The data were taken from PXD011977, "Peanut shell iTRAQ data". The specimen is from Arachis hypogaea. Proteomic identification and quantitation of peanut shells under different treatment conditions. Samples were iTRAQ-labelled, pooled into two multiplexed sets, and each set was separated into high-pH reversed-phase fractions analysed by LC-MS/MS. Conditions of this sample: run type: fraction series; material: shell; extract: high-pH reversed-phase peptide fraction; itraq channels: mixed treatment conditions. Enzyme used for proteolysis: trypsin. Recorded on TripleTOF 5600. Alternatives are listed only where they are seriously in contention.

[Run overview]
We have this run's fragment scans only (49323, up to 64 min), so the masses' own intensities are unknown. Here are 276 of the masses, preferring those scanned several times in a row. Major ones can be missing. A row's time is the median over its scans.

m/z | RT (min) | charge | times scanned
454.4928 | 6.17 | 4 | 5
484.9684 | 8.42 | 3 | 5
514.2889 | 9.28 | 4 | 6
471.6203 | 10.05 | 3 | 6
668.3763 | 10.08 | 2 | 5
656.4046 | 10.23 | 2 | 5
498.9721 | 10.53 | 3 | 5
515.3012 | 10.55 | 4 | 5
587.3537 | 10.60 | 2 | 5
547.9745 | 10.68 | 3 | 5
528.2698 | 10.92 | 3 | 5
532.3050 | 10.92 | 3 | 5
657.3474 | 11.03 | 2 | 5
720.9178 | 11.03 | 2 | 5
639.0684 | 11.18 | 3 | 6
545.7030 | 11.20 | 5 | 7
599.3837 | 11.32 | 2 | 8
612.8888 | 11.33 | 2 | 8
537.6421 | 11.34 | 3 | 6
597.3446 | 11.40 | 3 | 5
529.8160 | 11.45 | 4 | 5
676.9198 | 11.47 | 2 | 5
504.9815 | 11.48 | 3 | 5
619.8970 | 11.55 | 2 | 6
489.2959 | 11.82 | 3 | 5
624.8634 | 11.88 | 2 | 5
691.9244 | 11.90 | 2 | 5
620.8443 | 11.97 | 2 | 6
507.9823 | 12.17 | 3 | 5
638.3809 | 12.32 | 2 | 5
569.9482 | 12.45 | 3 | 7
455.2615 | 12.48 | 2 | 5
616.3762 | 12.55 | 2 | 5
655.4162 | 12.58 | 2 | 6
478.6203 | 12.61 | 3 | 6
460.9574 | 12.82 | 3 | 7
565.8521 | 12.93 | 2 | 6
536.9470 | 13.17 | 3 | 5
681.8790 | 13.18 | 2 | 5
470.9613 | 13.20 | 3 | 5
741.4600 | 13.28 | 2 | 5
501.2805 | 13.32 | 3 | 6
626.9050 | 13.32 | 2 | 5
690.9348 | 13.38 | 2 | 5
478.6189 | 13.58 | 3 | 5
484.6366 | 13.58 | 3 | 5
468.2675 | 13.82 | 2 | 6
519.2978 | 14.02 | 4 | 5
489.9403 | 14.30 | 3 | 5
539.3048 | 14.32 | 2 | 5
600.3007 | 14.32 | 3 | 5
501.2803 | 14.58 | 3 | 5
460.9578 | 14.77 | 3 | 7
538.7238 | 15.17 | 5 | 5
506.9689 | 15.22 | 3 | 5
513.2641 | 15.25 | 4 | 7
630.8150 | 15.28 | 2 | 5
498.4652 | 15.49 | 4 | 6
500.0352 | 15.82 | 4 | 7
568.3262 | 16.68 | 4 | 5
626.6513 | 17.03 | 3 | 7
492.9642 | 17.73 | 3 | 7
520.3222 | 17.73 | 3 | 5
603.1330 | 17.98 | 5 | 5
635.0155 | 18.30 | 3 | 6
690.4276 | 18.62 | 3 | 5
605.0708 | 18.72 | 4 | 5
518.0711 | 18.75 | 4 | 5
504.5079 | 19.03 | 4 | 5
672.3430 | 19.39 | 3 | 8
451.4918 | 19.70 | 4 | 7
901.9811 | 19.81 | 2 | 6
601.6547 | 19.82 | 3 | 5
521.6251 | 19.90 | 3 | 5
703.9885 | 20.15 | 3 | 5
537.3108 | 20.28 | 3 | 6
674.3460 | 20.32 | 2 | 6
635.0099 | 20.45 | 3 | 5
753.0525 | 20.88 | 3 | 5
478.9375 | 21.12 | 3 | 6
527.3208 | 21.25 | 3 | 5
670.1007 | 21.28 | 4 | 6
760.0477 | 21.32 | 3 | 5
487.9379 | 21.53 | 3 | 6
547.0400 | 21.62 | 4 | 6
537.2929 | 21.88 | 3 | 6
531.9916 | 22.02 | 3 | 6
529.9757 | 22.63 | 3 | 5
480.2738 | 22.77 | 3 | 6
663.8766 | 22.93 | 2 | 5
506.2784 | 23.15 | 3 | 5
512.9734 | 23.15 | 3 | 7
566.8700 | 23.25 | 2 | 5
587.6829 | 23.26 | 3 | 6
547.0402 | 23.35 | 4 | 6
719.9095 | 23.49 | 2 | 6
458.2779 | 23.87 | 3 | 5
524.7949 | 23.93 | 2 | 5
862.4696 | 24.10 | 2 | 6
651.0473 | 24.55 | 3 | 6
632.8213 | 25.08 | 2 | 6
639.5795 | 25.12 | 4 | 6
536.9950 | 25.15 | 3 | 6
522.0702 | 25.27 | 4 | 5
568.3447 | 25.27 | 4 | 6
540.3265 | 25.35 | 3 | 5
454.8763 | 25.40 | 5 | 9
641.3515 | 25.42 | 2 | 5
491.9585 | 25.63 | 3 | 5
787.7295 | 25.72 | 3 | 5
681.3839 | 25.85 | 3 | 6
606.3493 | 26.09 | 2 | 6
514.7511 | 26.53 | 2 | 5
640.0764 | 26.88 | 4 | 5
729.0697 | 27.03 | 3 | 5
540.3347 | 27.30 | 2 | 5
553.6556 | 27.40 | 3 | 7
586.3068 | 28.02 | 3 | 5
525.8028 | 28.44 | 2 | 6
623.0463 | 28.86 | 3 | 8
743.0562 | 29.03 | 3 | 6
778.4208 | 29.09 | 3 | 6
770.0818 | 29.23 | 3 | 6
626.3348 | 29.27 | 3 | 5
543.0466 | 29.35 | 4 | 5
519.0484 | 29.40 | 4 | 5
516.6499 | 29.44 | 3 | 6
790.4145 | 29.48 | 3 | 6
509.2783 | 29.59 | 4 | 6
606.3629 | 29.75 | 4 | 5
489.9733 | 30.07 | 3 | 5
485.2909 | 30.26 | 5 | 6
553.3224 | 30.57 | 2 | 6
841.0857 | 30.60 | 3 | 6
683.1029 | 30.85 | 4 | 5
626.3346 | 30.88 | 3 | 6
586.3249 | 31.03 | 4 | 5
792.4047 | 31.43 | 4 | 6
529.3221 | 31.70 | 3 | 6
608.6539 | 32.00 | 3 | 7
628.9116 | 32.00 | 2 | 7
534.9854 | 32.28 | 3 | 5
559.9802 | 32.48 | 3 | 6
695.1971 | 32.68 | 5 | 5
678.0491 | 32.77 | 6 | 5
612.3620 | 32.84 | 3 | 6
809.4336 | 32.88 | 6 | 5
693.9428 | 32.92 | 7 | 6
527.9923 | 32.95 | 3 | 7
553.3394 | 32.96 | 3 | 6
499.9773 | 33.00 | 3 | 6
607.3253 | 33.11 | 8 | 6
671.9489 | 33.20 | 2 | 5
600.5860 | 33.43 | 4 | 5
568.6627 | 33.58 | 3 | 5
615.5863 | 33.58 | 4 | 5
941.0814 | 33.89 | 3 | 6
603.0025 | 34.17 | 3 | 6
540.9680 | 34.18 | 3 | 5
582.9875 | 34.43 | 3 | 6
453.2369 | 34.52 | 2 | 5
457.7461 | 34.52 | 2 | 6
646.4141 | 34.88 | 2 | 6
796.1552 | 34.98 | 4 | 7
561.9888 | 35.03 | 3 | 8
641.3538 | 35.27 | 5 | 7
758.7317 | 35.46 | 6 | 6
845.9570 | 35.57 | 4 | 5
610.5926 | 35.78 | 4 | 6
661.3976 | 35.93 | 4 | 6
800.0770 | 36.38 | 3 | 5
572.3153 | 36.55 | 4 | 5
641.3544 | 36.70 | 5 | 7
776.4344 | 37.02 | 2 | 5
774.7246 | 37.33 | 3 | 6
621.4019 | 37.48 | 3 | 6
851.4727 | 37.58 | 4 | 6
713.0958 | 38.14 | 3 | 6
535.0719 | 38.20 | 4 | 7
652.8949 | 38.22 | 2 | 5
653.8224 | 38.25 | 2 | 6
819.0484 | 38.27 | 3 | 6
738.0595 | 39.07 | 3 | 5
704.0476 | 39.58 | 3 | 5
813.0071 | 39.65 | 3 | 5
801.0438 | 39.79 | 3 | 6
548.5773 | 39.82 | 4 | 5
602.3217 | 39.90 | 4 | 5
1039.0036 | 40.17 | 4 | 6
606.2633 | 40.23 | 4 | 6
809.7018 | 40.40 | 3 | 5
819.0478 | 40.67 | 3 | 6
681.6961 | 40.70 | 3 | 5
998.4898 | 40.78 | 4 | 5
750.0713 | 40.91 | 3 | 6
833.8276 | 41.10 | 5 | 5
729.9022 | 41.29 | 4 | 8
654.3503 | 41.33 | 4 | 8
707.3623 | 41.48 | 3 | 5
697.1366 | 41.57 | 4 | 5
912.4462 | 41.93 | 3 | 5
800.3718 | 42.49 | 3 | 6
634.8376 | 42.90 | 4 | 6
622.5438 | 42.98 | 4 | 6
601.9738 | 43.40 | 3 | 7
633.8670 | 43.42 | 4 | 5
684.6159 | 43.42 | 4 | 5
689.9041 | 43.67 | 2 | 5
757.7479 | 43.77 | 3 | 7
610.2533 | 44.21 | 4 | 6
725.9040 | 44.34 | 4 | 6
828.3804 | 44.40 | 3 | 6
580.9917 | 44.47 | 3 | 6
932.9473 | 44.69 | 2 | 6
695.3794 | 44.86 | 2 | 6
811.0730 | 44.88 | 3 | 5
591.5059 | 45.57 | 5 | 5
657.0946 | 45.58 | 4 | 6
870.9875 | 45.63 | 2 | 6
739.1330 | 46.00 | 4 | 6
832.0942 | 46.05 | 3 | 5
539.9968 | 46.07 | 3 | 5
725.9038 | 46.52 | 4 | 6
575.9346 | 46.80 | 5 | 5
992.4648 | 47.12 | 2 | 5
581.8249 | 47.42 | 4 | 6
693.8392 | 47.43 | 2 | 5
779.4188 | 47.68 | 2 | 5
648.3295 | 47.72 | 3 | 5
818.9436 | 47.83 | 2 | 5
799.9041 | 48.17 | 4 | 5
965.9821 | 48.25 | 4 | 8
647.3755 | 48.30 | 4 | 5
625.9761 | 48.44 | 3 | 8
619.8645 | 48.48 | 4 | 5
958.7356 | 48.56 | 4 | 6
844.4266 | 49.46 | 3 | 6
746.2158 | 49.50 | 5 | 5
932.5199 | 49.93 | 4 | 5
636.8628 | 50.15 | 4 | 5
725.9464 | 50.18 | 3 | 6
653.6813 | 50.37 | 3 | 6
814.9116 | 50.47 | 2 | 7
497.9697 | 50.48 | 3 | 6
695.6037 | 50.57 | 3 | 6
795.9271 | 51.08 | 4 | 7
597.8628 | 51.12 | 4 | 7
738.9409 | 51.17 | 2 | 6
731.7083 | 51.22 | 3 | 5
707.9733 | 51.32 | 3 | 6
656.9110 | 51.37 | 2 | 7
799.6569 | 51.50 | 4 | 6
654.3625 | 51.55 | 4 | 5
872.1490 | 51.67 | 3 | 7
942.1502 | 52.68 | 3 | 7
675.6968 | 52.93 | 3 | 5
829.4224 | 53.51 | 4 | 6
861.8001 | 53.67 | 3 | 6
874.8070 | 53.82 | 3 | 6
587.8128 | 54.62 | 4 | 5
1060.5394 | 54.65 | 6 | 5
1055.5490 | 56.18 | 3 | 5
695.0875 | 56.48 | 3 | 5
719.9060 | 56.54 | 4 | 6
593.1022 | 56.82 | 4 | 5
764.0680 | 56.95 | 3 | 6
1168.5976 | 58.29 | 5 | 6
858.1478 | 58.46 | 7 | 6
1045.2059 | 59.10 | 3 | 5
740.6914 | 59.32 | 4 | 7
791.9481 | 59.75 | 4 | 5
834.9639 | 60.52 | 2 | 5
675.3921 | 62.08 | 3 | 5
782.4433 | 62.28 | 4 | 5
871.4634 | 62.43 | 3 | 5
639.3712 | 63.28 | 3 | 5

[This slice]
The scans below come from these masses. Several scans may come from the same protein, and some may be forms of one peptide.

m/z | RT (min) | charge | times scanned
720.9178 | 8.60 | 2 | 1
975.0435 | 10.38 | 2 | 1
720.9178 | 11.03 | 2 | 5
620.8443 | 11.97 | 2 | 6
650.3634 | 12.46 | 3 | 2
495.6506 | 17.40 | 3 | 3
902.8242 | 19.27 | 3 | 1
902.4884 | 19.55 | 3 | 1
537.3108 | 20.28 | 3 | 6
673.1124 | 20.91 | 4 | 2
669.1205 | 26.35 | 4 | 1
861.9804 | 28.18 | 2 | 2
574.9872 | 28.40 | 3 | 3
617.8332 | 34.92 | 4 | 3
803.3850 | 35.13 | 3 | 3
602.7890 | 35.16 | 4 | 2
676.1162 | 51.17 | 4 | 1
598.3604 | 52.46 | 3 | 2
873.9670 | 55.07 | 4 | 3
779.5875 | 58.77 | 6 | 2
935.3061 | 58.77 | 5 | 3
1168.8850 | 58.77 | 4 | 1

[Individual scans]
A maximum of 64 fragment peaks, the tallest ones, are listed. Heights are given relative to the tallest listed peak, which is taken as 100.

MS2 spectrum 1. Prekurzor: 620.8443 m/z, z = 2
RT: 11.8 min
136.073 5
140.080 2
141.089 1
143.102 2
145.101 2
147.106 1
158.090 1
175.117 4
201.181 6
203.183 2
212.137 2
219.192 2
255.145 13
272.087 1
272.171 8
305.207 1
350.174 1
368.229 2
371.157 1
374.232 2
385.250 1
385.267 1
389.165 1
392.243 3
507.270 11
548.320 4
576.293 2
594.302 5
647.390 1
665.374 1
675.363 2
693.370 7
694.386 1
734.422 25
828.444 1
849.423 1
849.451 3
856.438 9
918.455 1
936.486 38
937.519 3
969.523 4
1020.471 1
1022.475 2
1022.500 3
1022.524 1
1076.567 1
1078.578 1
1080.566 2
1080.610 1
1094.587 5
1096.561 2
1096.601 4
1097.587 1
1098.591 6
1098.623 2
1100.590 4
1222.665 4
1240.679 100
Best hit: (+304.21)-SDSVYLPR
Reliability: 99%
What each peak is: y1 = 175.12 | y2 = 272.17 | y3 = 385.25 | y4 = 548.32 | y5 = 647.39 | y6 = 734.42 | y7 = 849.45 | b1 = 392.24 | b2 = 507.27 | b3 = 594.30 | b4 = 693.37 | b5 = 856.44 | b6 = 969.52 | y1-NH3 = 158.09 | y2-NH3 = 255.15 | y3-NH3 = 368.23 | b3-H2O = 576.29 | b4-H2O = 675.36 | a4 = 665.37 | a5 = 828.44 | precursor = 1240.68 | internal-SVY = 350.17 | immonium Y = 136.07

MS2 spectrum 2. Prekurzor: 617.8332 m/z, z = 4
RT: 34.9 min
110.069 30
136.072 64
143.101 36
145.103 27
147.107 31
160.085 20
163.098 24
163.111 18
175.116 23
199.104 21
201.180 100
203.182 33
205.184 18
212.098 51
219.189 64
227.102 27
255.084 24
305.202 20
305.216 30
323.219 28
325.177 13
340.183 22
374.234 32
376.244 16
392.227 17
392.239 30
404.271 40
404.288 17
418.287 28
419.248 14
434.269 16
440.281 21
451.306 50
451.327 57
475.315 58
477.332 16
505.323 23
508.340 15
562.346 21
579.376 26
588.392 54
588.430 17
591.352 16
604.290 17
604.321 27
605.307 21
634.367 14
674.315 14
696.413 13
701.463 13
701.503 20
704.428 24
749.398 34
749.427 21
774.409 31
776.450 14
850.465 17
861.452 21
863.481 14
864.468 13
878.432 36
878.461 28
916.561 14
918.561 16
Best hit: (+304.21)-SIEDEFNSPNLPELQK(+304.21)
Reliability: 99%
What each peak is: y1 = 451.33 | y2 = 579.38 | y5 = 918.56 | b1 = 392.24 | b2 = 505.32 | b3 = 634.37 | b4 = 749.40 | b5 = 878.43 | y2-NH3 = 562.35 | a2 = 477.33

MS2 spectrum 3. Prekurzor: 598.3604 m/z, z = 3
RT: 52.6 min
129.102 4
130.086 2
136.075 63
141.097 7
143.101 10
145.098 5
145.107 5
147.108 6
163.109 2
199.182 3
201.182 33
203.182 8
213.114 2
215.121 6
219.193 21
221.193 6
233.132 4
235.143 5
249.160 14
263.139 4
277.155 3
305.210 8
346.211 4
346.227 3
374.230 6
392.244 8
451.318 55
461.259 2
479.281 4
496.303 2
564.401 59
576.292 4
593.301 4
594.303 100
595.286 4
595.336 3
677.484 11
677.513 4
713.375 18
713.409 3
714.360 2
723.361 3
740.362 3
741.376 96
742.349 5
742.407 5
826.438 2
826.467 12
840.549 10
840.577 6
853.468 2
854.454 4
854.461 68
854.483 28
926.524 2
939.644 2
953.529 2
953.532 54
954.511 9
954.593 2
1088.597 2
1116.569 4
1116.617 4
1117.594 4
Best hit: (+304.21)-SSDFLVYILK(+304.21)
Reliability: 99%
What each peak is: y1 = 451.32 | y2 = 564.40 | y3 = 677.48 | y4 = 840.55 | b1 = 392.24 | b2 = 479.28 | b3 = 594.30 | b4 = 741.38 | b5 = 854.45 | b6 = 953.53 | b2-H2O = 461.26 | b3-H2O = 576.29 | b4-H2O = 723.36 | a4 = 713.38 | internal-VY-CO = 235.14 | internal-YI-CO = 249.16 | internal-VY = 263.14 | internal-YI = 277.16 | immonium Y = 136.08 | tag ion = 305.21

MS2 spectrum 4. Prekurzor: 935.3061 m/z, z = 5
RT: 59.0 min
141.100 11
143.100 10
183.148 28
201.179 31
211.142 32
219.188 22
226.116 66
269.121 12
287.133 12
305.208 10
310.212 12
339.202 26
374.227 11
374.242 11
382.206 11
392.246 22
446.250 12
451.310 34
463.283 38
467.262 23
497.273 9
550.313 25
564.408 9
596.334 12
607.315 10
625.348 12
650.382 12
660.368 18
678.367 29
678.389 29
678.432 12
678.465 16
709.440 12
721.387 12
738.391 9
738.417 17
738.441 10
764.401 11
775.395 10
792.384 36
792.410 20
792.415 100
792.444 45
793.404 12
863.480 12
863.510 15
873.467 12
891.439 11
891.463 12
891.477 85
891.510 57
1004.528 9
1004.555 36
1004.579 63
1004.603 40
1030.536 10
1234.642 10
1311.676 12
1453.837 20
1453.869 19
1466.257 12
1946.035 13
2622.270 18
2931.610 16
Best hit: (+304.21)-SASQNVIPQLQSALPLVGQTEFNTFEDVRDLYEGGIK(+304.21)
Reliability: 90%
What each peak is: y1 = 451.31 | y2 = 564.41 | y10 = 1453.84 | y14 = 1946.04 | y15++ = 1030.54 | y20 = 2622.27 | y20++ = 1311.68 | y23++ = 1466.26 | b1 = 392.25 | b2 = 463.28 | b3 = 550.31 | b4 = 678.37 | b5 = 792.42 | b6 = 891.48 | b7 = 1004.58 | b4-H2O = 660.37 | b5-NH3 = 775.40 | b6-H2O = 873.47 | a4 = 650.38 | internal-VIP = 310.21 | internal-IPQ = 339.20 | internal-PQLQ = 467.26

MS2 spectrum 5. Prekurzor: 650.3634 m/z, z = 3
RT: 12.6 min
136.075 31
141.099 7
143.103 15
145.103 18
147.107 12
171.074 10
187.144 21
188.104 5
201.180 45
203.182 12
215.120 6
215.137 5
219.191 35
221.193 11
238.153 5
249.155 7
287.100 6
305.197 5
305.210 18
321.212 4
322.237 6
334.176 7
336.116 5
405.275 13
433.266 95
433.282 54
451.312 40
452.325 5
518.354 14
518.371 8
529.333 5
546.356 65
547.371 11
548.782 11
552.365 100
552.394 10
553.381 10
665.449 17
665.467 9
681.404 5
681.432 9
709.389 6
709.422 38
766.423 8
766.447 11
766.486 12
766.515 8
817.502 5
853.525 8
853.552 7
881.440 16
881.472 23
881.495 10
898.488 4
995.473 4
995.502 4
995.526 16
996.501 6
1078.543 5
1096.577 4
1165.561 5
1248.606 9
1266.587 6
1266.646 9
Best hit: (+304.21)-QLYGDNTSTITK(+304.21)
Reliability: 99%
What each peak is: y1 = 451.31 | y2 = 552.37 | y3 = 665.45 | y4 = 766.49 | y5 = 853.53 | b1 = 433.27 | b2 = 546.36 | b3 = 709.42 | b4 = 766.45 | b5 = 881.47 | b6 = 995.50 | b7 = 1096.58 | b2-NH3 = 529.33 | b7-H2O = 1078.54 | b8-H2O = 1165.56 | b9-H2O = 1266.65 | a1 = 405.28 | a2 = 518.35 | a3 = 681.43 | internal-TI-CO = 187.14 | internal-TI = 215.14 | internal-GDN = 287.10 | internal-LYG = 334.18 | internal-YGD = 336.12 | immonium Y = 136.08 | tag ion = 305.21

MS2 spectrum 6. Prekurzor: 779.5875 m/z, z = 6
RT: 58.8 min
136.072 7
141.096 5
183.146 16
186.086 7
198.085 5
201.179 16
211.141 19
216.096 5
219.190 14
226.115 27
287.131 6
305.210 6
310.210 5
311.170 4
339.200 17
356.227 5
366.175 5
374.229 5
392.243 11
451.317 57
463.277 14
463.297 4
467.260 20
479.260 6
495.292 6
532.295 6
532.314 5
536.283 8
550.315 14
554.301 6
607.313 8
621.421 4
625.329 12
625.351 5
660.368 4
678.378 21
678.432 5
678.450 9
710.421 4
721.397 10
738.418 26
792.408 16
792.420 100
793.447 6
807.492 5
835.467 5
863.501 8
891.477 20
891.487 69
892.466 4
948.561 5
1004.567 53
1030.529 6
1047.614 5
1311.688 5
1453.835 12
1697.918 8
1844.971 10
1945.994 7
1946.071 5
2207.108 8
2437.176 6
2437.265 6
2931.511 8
The same neutral mass as scan 4, in a different charge state and at about the same time. The peaks in common include that scan's b4, b5, b6, b7, y1, y10, y14 and y15++.
Best hit: (+304.21)-SASQNVIPQLQSALPLVGQTEFNTFEDVRDLYEGGIK(+304.21)
Reliability: 99%
What each peak is: y1 = 451.32 | y3 = 621.42 | y4 = 678.45 | y5 = 807.49 | y10 = 1453.84 | y12 = 1697.92 | y13 = 1844.97 | y14 = 1945.99 | y15++ = 1030.53 | y16 = 2207.11 | y18 = 2437.18 | y23 = 2931.51 | b1 = 392.24 | b2 = 463.28 | b3 = 550.32 | b4 = 678.38 | b5 = 792.42 | b6 = 891.49 | b7 = 1004.57 | b3-H2O = 532.30 | b4-H2O = 660.37 | internal-GQ = 186.09 | internal-VIP = 310.21 | internal-IPQ = 339.20 | internal-PQLQ = 467.26 | internal-PLVGQ = 495.29 | internal-PQLQSA = 625.33 | tag ion = 305.21

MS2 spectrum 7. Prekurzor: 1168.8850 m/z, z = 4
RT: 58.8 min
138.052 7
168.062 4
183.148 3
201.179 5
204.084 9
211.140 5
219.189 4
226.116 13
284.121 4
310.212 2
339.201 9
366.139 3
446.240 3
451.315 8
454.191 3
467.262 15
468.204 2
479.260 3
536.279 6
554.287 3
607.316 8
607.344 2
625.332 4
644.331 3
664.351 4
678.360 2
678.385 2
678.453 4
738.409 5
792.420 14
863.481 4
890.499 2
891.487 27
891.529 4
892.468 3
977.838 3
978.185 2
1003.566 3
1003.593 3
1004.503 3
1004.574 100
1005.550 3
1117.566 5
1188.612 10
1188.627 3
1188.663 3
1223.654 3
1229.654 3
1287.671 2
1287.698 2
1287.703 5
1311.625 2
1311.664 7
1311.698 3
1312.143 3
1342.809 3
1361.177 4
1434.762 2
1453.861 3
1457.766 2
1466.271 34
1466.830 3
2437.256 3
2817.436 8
The same neutral mass as scan 4, in a different charge state and at about the same time. Recurring here: scan 4's b4, b5, b6, b7, y1, y10, y20++ and y23++.
Best hit: (+304.21)-SASQNVIPQLQSALPLVGQTEFNTFEDVRDLYEGGIK(+304.21)
Reliability: 90%
What each peak is: y1 = 451.32 | y4 = 678.45 | y10 = 1453.86 | y18 = 2437.26 | y20++ = 1311.66 | y21++ = 1361.18 | y23++ = 1466.27 | y23+++ = 977.84 | y30+++ = 1223.65 | b4 = 678.36 | b5 = 792.42 | b6 = 891.49 | b7 = 1004.57 | y22-NH3 = 2817.44 | y23-NH3++ = 1457.77 | internal-VIP = 310.21 | internal-PQLQ = 467.26 | internal-PQLQSA = 625.33

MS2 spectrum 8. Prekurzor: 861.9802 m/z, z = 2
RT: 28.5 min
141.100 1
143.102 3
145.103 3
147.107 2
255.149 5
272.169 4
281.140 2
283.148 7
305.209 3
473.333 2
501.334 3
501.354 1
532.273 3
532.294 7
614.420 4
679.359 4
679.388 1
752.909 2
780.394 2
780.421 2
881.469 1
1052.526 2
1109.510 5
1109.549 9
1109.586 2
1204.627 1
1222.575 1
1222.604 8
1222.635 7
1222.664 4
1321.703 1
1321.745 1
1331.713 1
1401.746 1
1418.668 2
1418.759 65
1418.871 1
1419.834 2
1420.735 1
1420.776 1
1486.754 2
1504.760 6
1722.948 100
Best hit: (+304.21)-PVLGGNTTFPYPR
Reliability: 99%
What each peak is: y2 = 272.17 | y4 = 532.29 | y5 = 679.36 | y6 = 780.39 | y7 = 881.47 | y9 = 1052.53 | y10 = 1109.55 | y11 = 1222.64 | y12 = 1321.70 | b2 = 501.33 | b3 = 614.42 | y2-NH3 = 255.15 | y11-H2O = 1204.63 | a2 = 473.33

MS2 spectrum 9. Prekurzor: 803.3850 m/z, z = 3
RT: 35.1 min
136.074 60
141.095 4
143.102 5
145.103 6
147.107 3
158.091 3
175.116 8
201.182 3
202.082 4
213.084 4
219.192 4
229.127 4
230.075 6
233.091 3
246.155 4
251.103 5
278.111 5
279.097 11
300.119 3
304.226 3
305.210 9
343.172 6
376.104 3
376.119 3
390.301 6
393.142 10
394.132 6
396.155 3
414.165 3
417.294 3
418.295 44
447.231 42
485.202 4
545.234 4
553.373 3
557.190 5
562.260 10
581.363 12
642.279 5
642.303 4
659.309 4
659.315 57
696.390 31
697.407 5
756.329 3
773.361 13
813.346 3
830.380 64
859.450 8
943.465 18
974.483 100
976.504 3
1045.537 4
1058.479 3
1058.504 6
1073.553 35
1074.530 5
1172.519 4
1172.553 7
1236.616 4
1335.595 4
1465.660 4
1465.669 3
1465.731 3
Best hit: (+304.21)-IYDYDVYNDLGNPDSNAR
Reliability: 99%
What each peak is: y1 = 175.12 | y2 = 246.16 | y4 = 447.23 | y5 = 562.26 | y6 = 659.31 | y7 = 773.36 | y8 = 830.38 | y9 = 943.47 | y10 = 1058.48 | y11 = 1172.52 | y12 = 1335.60 | b1 = 418.30 | b2 = 581.36 | b3 = 696.39 | b4 = 859.45 | b5 = 974.48 | b6 = 1073.55 | b7 = 1236.62 | b9 = 1465.67 | y1-NH3 = 158.09 | y2-NH3 = 229.13 | y3-NH3 = 343.17 | y5-NH3 = 545.23 | y6-NH3 = 642.28 | y7-NH3 = 756.33 | y8-NH3 = 813.35 | a1 = 390.30 | a2 = 553.37 | internal-SN = 202.08 | internal-YD-CO = 251.10 | internal-YD = 279.10 | internal-PDS = 300.12 | internal-YND = 393.14 | internal-NPDS = 414.17 | internal-PDSNA = 485.20 | internal-YDYD = 557.19 | immonium Y = 136.07

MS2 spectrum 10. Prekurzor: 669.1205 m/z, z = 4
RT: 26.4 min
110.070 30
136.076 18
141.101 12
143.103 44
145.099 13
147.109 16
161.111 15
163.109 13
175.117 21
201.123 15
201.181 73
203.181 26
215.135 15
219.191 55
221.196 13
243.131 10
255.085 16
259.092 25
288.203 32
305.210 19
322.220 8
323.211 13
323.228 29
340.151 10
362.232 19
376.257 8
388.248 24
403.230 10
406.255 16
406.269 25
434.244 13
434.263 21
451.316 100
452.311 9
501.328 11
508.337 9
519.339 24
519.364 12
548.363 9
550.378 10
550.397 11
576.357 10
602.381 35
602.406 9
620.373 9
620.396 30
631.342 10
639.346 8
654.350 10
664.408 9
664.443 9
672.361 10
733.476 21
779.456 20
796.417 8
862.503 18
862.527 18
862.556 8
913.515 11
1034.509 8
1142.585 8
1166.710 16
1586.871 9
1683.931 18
Best hit: (+304.21)-EHTVIESK(+304.21)PEHFLDDLR
Reliability: 90%
What each peak is: y1 = 175.12 | y2 = 288.20 | y3 = 403.23 | y5 = 631.34 | b3 = 672.36 | b3-H2O = 654.35 | immonium H = 110.07

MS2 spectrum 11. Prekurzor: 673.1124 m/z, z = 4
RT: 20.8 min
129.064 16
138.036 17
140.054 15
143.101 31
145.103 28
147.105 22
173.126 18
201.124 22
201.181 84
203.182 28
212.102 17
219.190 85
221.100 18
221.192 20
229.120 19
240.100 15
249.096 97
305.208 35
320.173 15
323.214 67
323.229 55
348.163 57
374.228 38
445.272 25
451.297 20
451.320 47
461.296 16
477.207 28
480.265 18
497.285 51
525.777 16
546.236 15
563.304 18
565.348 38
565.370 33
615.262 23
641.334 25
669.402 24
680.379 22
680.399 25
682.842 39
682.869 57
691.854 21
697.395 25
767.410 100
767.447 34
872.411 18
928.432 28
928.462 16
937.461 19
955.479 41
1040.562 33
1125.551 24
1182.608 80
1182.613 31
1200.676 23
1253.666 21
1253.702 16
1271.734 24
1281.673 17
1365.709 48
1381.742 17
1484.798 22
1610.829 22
Best hit: (+304.21)-Q(-17.03)HVESSLGGVTVEEAISNNK(+304.21)
Reliability: 25%
What each peak is: y1 = 451.32 | y2 = 565.37 | b6 = 955.48 | b8++ = 563.30 | b9 = 1182.61 | b10 = 1281.67 | b10++ = 641.33 | b11++ = 691.85 | b13 = 1610.83 | b6-H2O = 937.46 | b7-H2O++ = 525.78 | b11-NH3 = 1365.71 | b11-H2O++ = 682.87

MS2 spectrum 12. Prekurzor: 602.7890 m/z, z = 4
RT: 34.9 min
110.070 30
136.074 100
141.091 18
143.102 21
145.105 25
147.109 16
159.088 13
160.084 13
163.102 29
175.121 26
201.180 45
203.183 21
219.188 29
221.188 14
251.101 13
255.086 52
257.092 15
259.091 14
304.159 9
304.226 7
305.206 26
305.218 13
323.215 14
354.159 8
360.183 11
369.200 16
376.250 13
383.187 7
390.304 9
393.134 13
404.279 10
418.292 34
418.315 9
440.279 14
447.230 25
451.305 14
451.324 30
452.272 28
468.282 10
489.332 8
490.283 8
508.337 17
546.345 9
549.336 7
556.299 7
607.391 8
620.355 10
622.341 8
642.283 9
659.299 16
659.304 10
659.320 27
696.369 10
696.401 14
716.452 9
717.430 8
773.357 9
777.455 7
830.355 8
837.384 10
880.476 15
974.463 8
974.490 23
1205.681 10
Same neutral mass as scan 9, in a different charge state and at about the same time. Recurring here: scan 9's b1, b5, y1, y4, y6 and y7.
Best hit: (+304.21)-IYDYDVYNDLGNPDSNAR
Reliability: 90%
What each peak is: y1 = 175.12 | y4 = 447.23 | y6 = 659.30 | y7 = 773.36 | b1 = 418.29 | b5 = 974.49 | y6-NH3 = 642.28 | y12-H2O++ = 659.30 | a1 = 390.30 | immonium Y = 136.07

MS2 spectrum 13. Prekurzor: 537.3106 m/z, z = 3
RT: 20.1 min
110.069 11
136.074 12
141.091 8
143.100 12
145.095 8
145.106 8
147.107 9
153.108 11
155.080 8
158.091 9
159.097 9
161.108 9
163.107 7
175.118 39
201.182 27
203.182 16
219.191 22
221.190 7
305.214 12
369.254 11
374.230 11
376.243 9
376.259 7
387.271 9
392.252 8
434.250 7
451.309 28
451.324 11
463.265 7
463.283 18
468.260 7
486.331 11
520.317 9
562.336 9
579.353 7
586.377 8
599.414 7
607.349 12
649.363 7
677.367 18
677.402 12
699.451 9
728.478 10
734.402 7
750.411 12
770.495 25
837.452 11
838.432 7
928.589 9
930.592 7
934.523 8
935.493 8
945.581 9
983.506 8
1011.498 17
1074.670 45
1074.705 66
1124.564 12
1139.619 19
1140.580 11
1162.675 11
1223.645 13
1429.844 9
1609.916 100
Best hit: (+304.21)-YREEELVVLR
Reliability: 99%
What each peak is: y1 = 175.12 | y3 = 387.27 | y4 = 486.33 | y5 = 599.41 | y6 = 728.48 | b5 = 1011.50 | b6 = 1124.56 | b7 = 1223.65 | y1-NH3 = 158.09 | b2-NH3 = 607.35 | a5 = 983.51 | precursor = 1609.92 | immonium Y = 136.07

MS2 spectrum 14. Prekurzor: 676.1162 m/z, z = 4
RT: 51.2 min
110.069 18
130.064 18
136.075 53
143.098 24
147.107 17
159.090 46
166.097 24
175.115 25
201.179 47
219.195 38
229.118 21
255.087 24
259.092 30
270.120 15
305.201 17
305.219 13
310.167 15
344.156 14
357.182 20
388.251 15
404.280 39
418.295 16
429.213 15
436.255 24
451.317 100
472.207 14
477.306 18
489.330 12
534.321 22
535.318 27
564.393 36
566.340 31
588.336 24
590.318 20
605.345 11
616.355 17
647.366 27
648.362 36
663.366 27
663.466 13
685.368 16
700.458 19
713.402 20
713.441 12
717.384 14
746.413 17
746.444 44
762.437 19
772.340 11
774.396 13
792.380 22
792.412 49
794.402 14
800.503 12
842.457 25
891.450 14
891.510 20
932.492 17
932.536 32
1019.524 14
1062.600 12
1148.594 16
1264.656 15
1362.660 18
Best hit: (+304.21)-TAGEEVQEVDIISAIEFDK(+304.21)
Reliability: 99%
What each peak is: y1 = 451.32 | y2 = 566.34 | y3 = 713.40 | y4 = 842.46 | b2 = 477.31 | b3 = 534.32 | b4 = 663.37 | b5 = 792.41 | b7 = 1019.52 | b8 = 1148.59 | b10 = 1362.66 | y8-NH3++ = 605.35 | b5-H2O = 774.40 | internal-QEVD = 472.21

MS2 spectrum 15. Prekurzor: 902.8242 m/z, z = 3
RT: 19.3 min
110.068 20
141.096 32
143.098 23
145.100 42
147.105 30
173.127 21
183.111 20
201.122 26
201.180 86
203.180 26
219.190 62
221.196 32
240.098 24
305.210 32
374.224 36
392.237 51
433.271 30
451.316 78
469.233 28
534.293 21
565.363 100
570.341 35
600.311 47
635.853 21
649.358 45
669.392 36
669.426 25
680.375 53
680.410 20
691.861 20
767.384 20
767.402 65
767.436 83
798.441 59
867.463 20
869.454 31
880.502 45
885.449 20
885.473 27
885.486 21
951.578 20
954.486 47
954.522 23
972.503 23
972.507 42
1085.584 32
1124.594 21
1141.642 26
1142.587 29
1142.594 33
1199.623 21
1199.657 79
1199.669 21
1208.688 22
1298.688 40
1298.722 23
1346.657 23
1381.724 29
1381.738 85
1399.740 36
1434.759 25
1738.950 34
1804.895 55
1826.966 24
Best hit: (+304.21)-QHVESSLGGVTVEEAISNNK(+304.21)
Reliability: 95%
What each peak is: y1 = 451.32 | y2 = 565.36 | b1 = 433.27 | b2 = 570.34 | b3 = 669.39 | b4 = 798.44 | b5 = 885.47 | b6 = 972.50 | b7 = 1085.58 | b8 = 1142.59 | b9 = 1199.62 | b9++ = 600.31 | b10 = 1298.69 | b11 = 1399.74 | b5-H2O = 867.46 | b6-H2O = 954.49 | b7-H2O++ = 534.29 | b8-H2O = 1124.59 | b11-H2O = 1381.74 | b11-NH3++ = 691.86 | tag ion = 305.21

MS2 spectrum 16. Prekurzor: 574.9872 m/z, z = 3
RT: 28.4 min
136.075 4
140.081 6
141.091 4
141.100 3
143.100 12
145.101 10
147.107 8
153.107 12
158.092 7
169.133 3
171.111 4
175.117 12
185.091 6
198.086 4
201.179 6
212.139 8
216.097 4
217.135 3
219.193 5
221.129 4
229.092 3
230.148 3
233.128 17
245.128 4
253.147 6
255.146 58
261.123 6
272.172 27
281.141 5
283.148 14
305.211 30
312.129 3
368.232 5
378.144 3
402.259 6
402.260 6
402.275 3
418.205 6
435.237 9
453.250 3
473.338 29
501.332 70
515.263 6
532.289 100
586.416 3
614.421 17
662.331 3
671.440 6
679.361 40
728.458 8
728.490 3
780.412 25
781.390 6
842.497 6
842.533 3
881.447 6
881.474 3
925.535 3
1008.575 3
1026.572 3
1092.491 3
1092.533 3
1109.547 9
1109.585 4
Same neutral mass as scan 8, in a different charge state and at about the same time. Shared peaks include that scan's b2, b3, y2, y4, y5, y6 and y10.
Best hit: (+304.21)-PVLGGNTTFPYPR
Reliability: 99%
What each peak is: y1 = 175.12 | y2 = 272.17 | y3 = 435.24 | y4 = 532.29 | y5 = 679.36 | y6 = 780.41 | y7 = 881.45 | y10 = 1109.55 | b1 = 402.26 | b2 = 501.33 | b3 = 614.42 | b4 = 671.44 | b5 = 728.46 | b6 = 842.50 | y1-NH3 = 158.09 | y2-NH3 = 255.15 | y3-NH3 = 418.21 | y4-NH3 = 515.26 | y5-NH3 = 662.33 | y10-NH3 = 1092.49 | b7-H2O = 925.54 | b8-H2O = 1026.57 | a2 = 473.34 | a3 = 586.42 | internal-LG = 171.11 | internal-NT-H2O = 198.09 | internal-NT = 216.10 | internal-FP-CO = 217.14 | internal-GGN = 229.09 | internal-PY-CO = 233.13 | internal-FP = 245.13 | internal-PY = 261.12 | immonium Y = 136.08 | tag ion = 305.21

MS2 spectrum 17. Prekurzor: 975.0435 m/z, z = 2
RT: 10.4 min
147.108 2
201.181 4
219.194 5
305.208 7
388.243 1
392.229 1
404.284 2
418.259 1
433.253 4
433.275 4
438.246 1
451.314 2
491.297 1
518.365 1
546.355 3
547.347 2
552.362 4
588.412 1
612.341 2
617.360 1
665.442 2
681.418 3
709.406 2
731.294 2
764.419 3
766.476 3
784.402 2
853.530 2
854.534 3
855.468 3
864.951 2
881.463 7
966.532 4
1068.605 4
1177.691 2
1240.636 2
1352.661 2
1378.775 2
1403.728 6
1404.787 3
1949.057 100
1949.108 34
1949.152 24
The same neutral mass as scan 5, in a different charge state, but 2 min earlier. Shared peaks include that scan's b1, b2, b3, b5, y1, y2, y3 and y5.
Best hit: (+304.21)-QLYGDNTSTITK(+304.21)
Reliability: 99%
What each peak is: y1 = 451.31 | y2 = 552.36 | y3 = 665.44 | y5 = 853.53 | y7 = 1068.61 | y10 = 1403.73 | b1 = 433.28 | b2 = 546.36 | b3 = 709.41 | b5 = 881.46 | a2 = 518.37 | a3 = 681.42 | precursor-NH3++ = 966.53 | precursor = 1949.06

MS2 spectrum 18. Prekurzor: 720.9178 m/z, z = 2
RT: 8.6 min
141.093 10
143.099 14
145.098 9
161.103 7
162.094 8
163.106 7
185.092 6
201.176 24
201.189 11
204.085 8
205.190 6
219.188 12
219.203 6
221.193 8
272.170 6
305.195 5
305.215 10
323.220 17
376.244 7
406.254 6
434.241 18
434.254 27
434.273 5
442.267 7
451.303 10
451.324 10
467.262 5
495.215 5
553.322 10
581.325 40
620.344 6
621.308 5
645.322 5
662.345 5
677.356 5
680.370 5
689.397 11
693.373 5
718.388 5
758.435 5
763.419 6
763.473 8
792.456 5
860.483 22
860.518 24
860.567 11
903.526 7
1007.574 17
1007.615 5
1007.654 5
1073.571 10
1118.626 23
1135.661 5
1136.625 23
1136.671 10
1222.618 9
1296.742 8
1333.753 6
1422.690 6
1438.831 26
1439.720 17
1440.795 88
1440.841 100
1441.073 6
Best hit: (+304.21)-EFPPQSK(+304.21)
Reliability: 95%
What each peak is: y1 = 451.32 | y4 = 763.47 | y5 = 860.52 | y6 = 1007.57 | b1 = 434.25 | b2 = 581.33 | a1 = 406.25 | a2 = 553.32 | precursor = 1440.84 | tag ion = 305.22

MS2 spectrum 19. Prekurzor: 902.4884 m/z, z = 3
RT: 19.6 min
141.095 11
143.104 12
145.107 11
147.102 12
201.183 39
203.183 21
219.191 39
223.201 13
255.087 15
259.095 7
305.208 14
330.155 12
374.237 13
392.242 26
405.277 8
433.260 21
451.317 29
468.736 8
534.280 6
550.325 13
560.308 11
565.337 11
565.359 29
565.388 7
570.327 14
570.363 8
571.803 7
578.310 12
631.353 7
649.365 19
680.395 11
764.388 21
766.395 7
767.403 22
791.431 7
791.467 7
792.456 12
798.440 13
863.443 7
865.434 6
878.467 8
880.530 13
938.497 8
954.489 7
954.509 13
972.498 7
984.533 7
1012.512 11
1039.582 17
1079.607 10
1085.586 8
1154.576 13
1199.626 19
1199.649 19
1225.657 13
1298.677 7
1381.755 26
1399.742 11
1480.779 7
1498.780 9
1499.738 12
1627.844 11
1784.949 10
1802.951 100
Best hit: (+304.21)-QHVESSLGGVTVEQAISNNK(+304.21)
Reliability: 99%
What each peak is: y1 = 451.32 | y2 = 565.36 | y16++ = 954.51 | b2 = 570.33 | b4 = 798.44 | b6 = 972.50 | b7 = 1085.59 | b8++ = 571.80 | b9 = 1199.63 | b10 = 1298.68 | b11 = 1399.74 | b13 = 1627.84 | b14++ = 878.47 | b6-H2O = 954.49 | b12-H2O = 1480.78 | a1 = 405.28

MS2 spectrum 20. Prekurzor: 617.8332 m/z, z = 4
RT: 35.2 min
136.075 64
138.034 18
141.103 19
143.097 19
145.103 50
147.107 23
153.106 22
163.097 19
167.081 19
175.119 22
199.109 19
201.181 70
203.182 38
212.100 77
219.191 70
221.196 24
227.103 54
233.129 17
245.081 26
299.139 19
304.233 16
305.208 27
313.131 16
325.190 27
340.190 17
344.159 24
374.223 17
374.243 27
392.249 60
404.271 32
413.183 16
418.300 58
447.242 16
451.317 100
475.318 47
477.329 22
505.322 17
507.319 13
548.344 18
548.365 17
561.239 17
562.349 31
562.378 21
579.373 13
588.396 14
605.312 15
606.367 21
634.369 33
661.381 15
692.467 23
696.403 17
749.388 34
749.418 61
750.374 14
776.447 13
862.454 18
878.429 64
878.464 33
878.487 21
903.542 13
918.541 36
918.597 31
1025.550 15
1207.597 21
Same precursor as scan 2 and at about the same time. Shared peaks include that scan's b1, b2, b3, b4, b5, y1, y2 and y5.
Best hit: (+304.21)-SIEDEFNSPNLPELQK(+304.21)
Reliability: 99%
What each peak is: y1 = 451.32 | y2 = 579.37 | y3 = 692.47 | y5 = 918.54 | b1 = 392.25 | b2 = 505.32 | b3 = 634.37 | b4 = 749.39 | b5 = 878.43 | y2-NH3 = 562.35 | y6-H2O++ = 507.32 | a2 = 477.33 | a3 = 606.37 | tag ion = 305.21

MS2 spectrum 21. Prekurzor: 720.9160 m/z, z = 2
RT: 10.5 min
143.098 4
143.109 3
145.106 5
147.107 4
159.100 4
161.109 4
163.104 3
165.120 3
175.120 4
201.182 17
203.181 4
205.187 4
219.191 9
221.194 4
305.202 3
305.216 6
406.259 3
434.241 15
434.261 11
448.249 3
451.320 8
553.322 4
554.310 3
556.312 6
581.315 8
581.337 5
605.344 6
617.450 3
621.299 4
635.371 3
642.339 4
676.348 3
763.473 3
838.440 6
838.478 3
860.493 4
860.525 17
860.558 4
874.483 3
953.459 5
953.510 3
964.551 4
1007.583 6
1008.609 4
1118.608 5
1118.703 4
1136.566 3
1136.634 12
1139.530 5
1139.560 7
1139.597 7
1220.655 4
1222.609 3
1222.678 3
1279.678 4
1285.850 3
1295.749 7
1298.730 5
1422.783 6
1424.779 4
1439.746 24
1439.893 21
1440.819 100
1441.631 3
Same precursor as scan 18, but 2 min later. The peaks in common include that scan's b1, b2, y1, y4, y5 and y6.
Best hit: (+304.21)-EFPPQSK(+304.21)
Reliability: 90%
What each peak is: y1 = 451.32 | y4 = 763.47 | y5 = 860.53 | y6 = 1007.58 | b1 = 434.26 | b2 = 581.32 | a1 = 406.26 | a2 = 553.32 | tag ion = 305.22

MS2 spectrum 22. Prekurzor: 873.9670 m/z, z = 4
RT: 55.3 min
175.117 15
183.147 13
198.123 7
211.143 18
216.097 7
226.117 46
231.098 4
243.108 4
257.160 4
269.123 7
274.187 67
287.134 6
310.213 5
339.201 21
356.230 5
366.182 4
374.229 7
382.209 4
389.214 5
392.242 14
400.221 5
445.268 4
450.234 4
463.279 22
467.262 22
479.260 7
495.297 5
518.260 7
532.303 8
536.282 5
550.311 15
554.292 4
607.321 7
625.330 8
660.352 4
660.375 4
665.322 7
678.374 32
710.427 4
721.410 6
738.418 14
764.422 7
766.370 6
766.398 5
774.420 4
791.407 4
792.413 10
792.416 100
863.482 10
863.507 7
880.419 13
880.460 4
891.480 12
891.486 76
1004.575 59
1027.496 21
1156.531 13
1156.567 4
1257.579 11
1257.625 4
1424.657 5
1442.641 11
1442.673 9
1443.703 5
Relative to scan 6, the neutral mass is about 1179.64 Da lighter. The peaks in common include that scan's b1, b2, b3, b4, b5, b6 and b7. Shifted by that mass: that scan's y10 to 274.19 (y2 here), y13 to 665.32 (y5 here), y14 to 766.37 (y6 here).
Best hit: (+304.21)-SASQNVIPQLQSALPLVGQTEFNTFEDVR
Reliability: 99%
What each peak is: y1 = 175.12 | y2 = 274.19 | y3 = 389.21 | y4 = 518.26 | y5 = 665.32 | y6 = 766.37 | y7 = 880.42 | y8 = 1027.50 | y9 = 1156.53 | y10 = 1257.58 | y12 = 1442.64 | b1 = 392.24 | b2 = 463.28 | b3 = 550.31 | b4 = 678.37 | b5 = 792.42 | b6 = 891.49 | b7 = 1004.58 | y2-NH3 = 257.16 | y12-H2O = 1424.66 | b2-H2O = 445.27 | b3-H2O = 532.30 | b4-H2O = 660.35 | b5-H2O = 774.42 | a5 = 764.42 | internal-IP-CO = 183.15 | internal-PQ-CO = 198.12 | internal-IP = 211.14 | internal-SQ = 216.10 | internal-PQ = 226.12 | internal-TE = 231.10 | internal-QN = 243.11 | internal-ASQ-H2O = 269.12 | internal-ASQ = 287.13 | internal-VIP = 310.21 | internal-IPQ = 339.20 | internal-LQSA = 400.22 | internal-PQLQ = 467.26 | internal-PQLQS = 554.29 | internal-PQLQSA = 625.33

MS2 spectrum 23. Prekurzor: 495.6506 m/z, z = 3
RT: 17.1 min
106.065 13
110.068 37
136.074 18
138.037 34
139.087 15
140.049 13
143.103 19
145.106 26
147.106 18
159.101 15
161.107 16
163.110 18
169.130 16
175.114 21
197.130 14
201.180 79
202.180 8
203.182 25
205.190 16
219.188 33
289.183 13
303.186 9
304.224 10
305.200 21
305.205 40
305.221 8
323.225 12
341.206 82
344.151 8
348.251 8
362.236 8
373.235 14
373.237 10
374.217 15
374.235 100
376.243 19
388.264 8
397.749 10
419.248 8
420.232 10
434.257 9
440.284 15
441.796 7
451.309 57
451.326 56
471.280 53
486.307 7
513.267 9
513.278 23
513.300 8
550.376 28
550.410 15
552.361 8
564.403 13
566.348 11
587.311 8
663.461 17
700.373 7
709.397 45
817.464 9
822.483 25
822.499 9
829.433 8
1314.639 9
Best hit: (+304.21)-PYGSLLVK(+304.21)
Reliability: 30%
What each peak is: y1 = 451.33 | y2 = 550.38 | y3 = 663.46 | immonium Y = 136.07

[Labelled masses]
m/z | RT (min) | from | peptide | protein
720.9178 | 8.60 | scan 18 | (+304.21)-EFPPQSK(+304.21) | Lipoxygenase (A0A444XH89)
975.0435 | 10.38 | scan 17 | (+304.21)-QLYGDNTSTITK(+304.21) | Lipoxygenase (A0A444XH89)
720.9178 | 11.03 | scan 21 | (+304.21)-EFPPQSK(+304.21) | Lipoxygenase (A0A444XH89)
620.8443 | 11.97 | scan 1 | (+304.21)-SDSVYLPR | Lipoxygenase (A0A444XH89)
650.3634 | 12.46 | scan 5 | (+304.21)-QLYGDNTSTITK(+304.21) | Lipoxygenase (A0A444XH89)
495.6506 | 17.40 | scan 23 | (+304.21)-PYGSLLVK(+304.21) (only a guess) | -
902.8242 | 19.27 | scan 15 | (+304.21)-QHVESSLGGVTVEEAISNNK(+304.21) | Lipoxygenase (A0A444XH89)
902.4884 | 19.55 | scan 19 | (+304.21)-QHVESSLGGVTVEQAISNNK(+304.21) | a variant or close relative of Lipoxygenase (A0A444XH89)
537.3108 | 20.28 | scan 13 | (+304.21)-YREEELVVLR | a variant or close relative of Lipoxygenase (A0A444XH89)
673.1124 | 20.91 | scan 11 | (+304.21)-Q(-17.03)HVESSLGGVTVEEAISNNK(+304.21) (only a guess) | Lipoxygenase (A0A444XH89), if the peptide is right
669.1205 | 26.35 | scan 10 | (+304.21)-EHTVIESK(+304.21)PEHFLDDLR | NEDD8-activating enzyme E1 regulatory subunit (A0A445A5W6)
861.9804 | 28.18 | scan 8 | (+304.21)-PVLGGNTTFPYPR | Lipoxygenase (A0A444XH89)
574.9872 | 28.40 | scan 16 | (+304.21)-PVLGGNTTFPYPR | Lipoxygenase (A0A444XH89)
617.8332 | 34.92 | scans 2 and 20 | (+304.21)-SIEDEFNSPNLPELQK(+304.21) | a variant or close relative of NEDD8-activating enzyme E1 regulatory subunit (A0A445A5W6)
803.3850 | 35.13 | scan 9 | (+304.21)-IYDYDVYNDLGNPDSNAR | Lipoxygenase (A0A444XH89)
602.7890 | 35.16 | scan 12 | (+304.21)-IYDYDVYNDLGNPDSNAR | Lipoxygenase (A0A444XH89)
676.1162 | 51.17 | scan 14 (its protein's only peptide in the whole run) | (+304.21)-TAGEEVQEVDIISAIEFDK(+304.21) | Serine/threonine-protein phosphatase 2A 55 kDa regulatory subunit B (A0A444Y923) (rests on one peptide)
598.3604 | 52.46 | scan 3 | (+304.21)-SSDFLVYILK(+304.21) | Lipoxygenase (A0A444XH89)
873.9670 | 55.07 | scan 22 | (+304.21)-SASQNVIPQLQSALPLVGQTEFNTFEDVR | Lipoxygenase (A0A444XH89)
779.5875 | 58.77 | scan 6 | (+304.21)-SASQNVIPQLQSALPLVGQTEFNTFEDVRDLYEGGIK(+304.21) | Lipoxygenase (A0A444XH89)
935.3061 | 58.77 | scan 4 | (+304.21)-SASQNVIPQLQSALPLVGQTEFNTFEDVRDLYEGGIK(+304.21) | Lipoxygenase (A0A444XH89)
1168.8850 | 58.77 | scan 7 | (+304.21)-SASQNVIPQLQSALPLVGQTEFNTFEDVRDLYEGGIK(+304.21) | Lipoxygenase (A0A444XH89)

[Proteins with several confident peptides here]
- Scans 1, 3, 4, 5, 6, 7, 8, 9, 12, 13, 15, 16, 17, 18, 19, 21 and 22: 11 peptides of Lipoxygenase (Ahy_B09g095845, A0A444XH89) or of its close relatives. Scan 11 may belong here too.
- Scans 2, 10 and 20: 2 peptides of NEDD8-activating enzyme E1 regulatory subunit (Ahy_B03g067133, A0A445A5W6) or of its close relatives.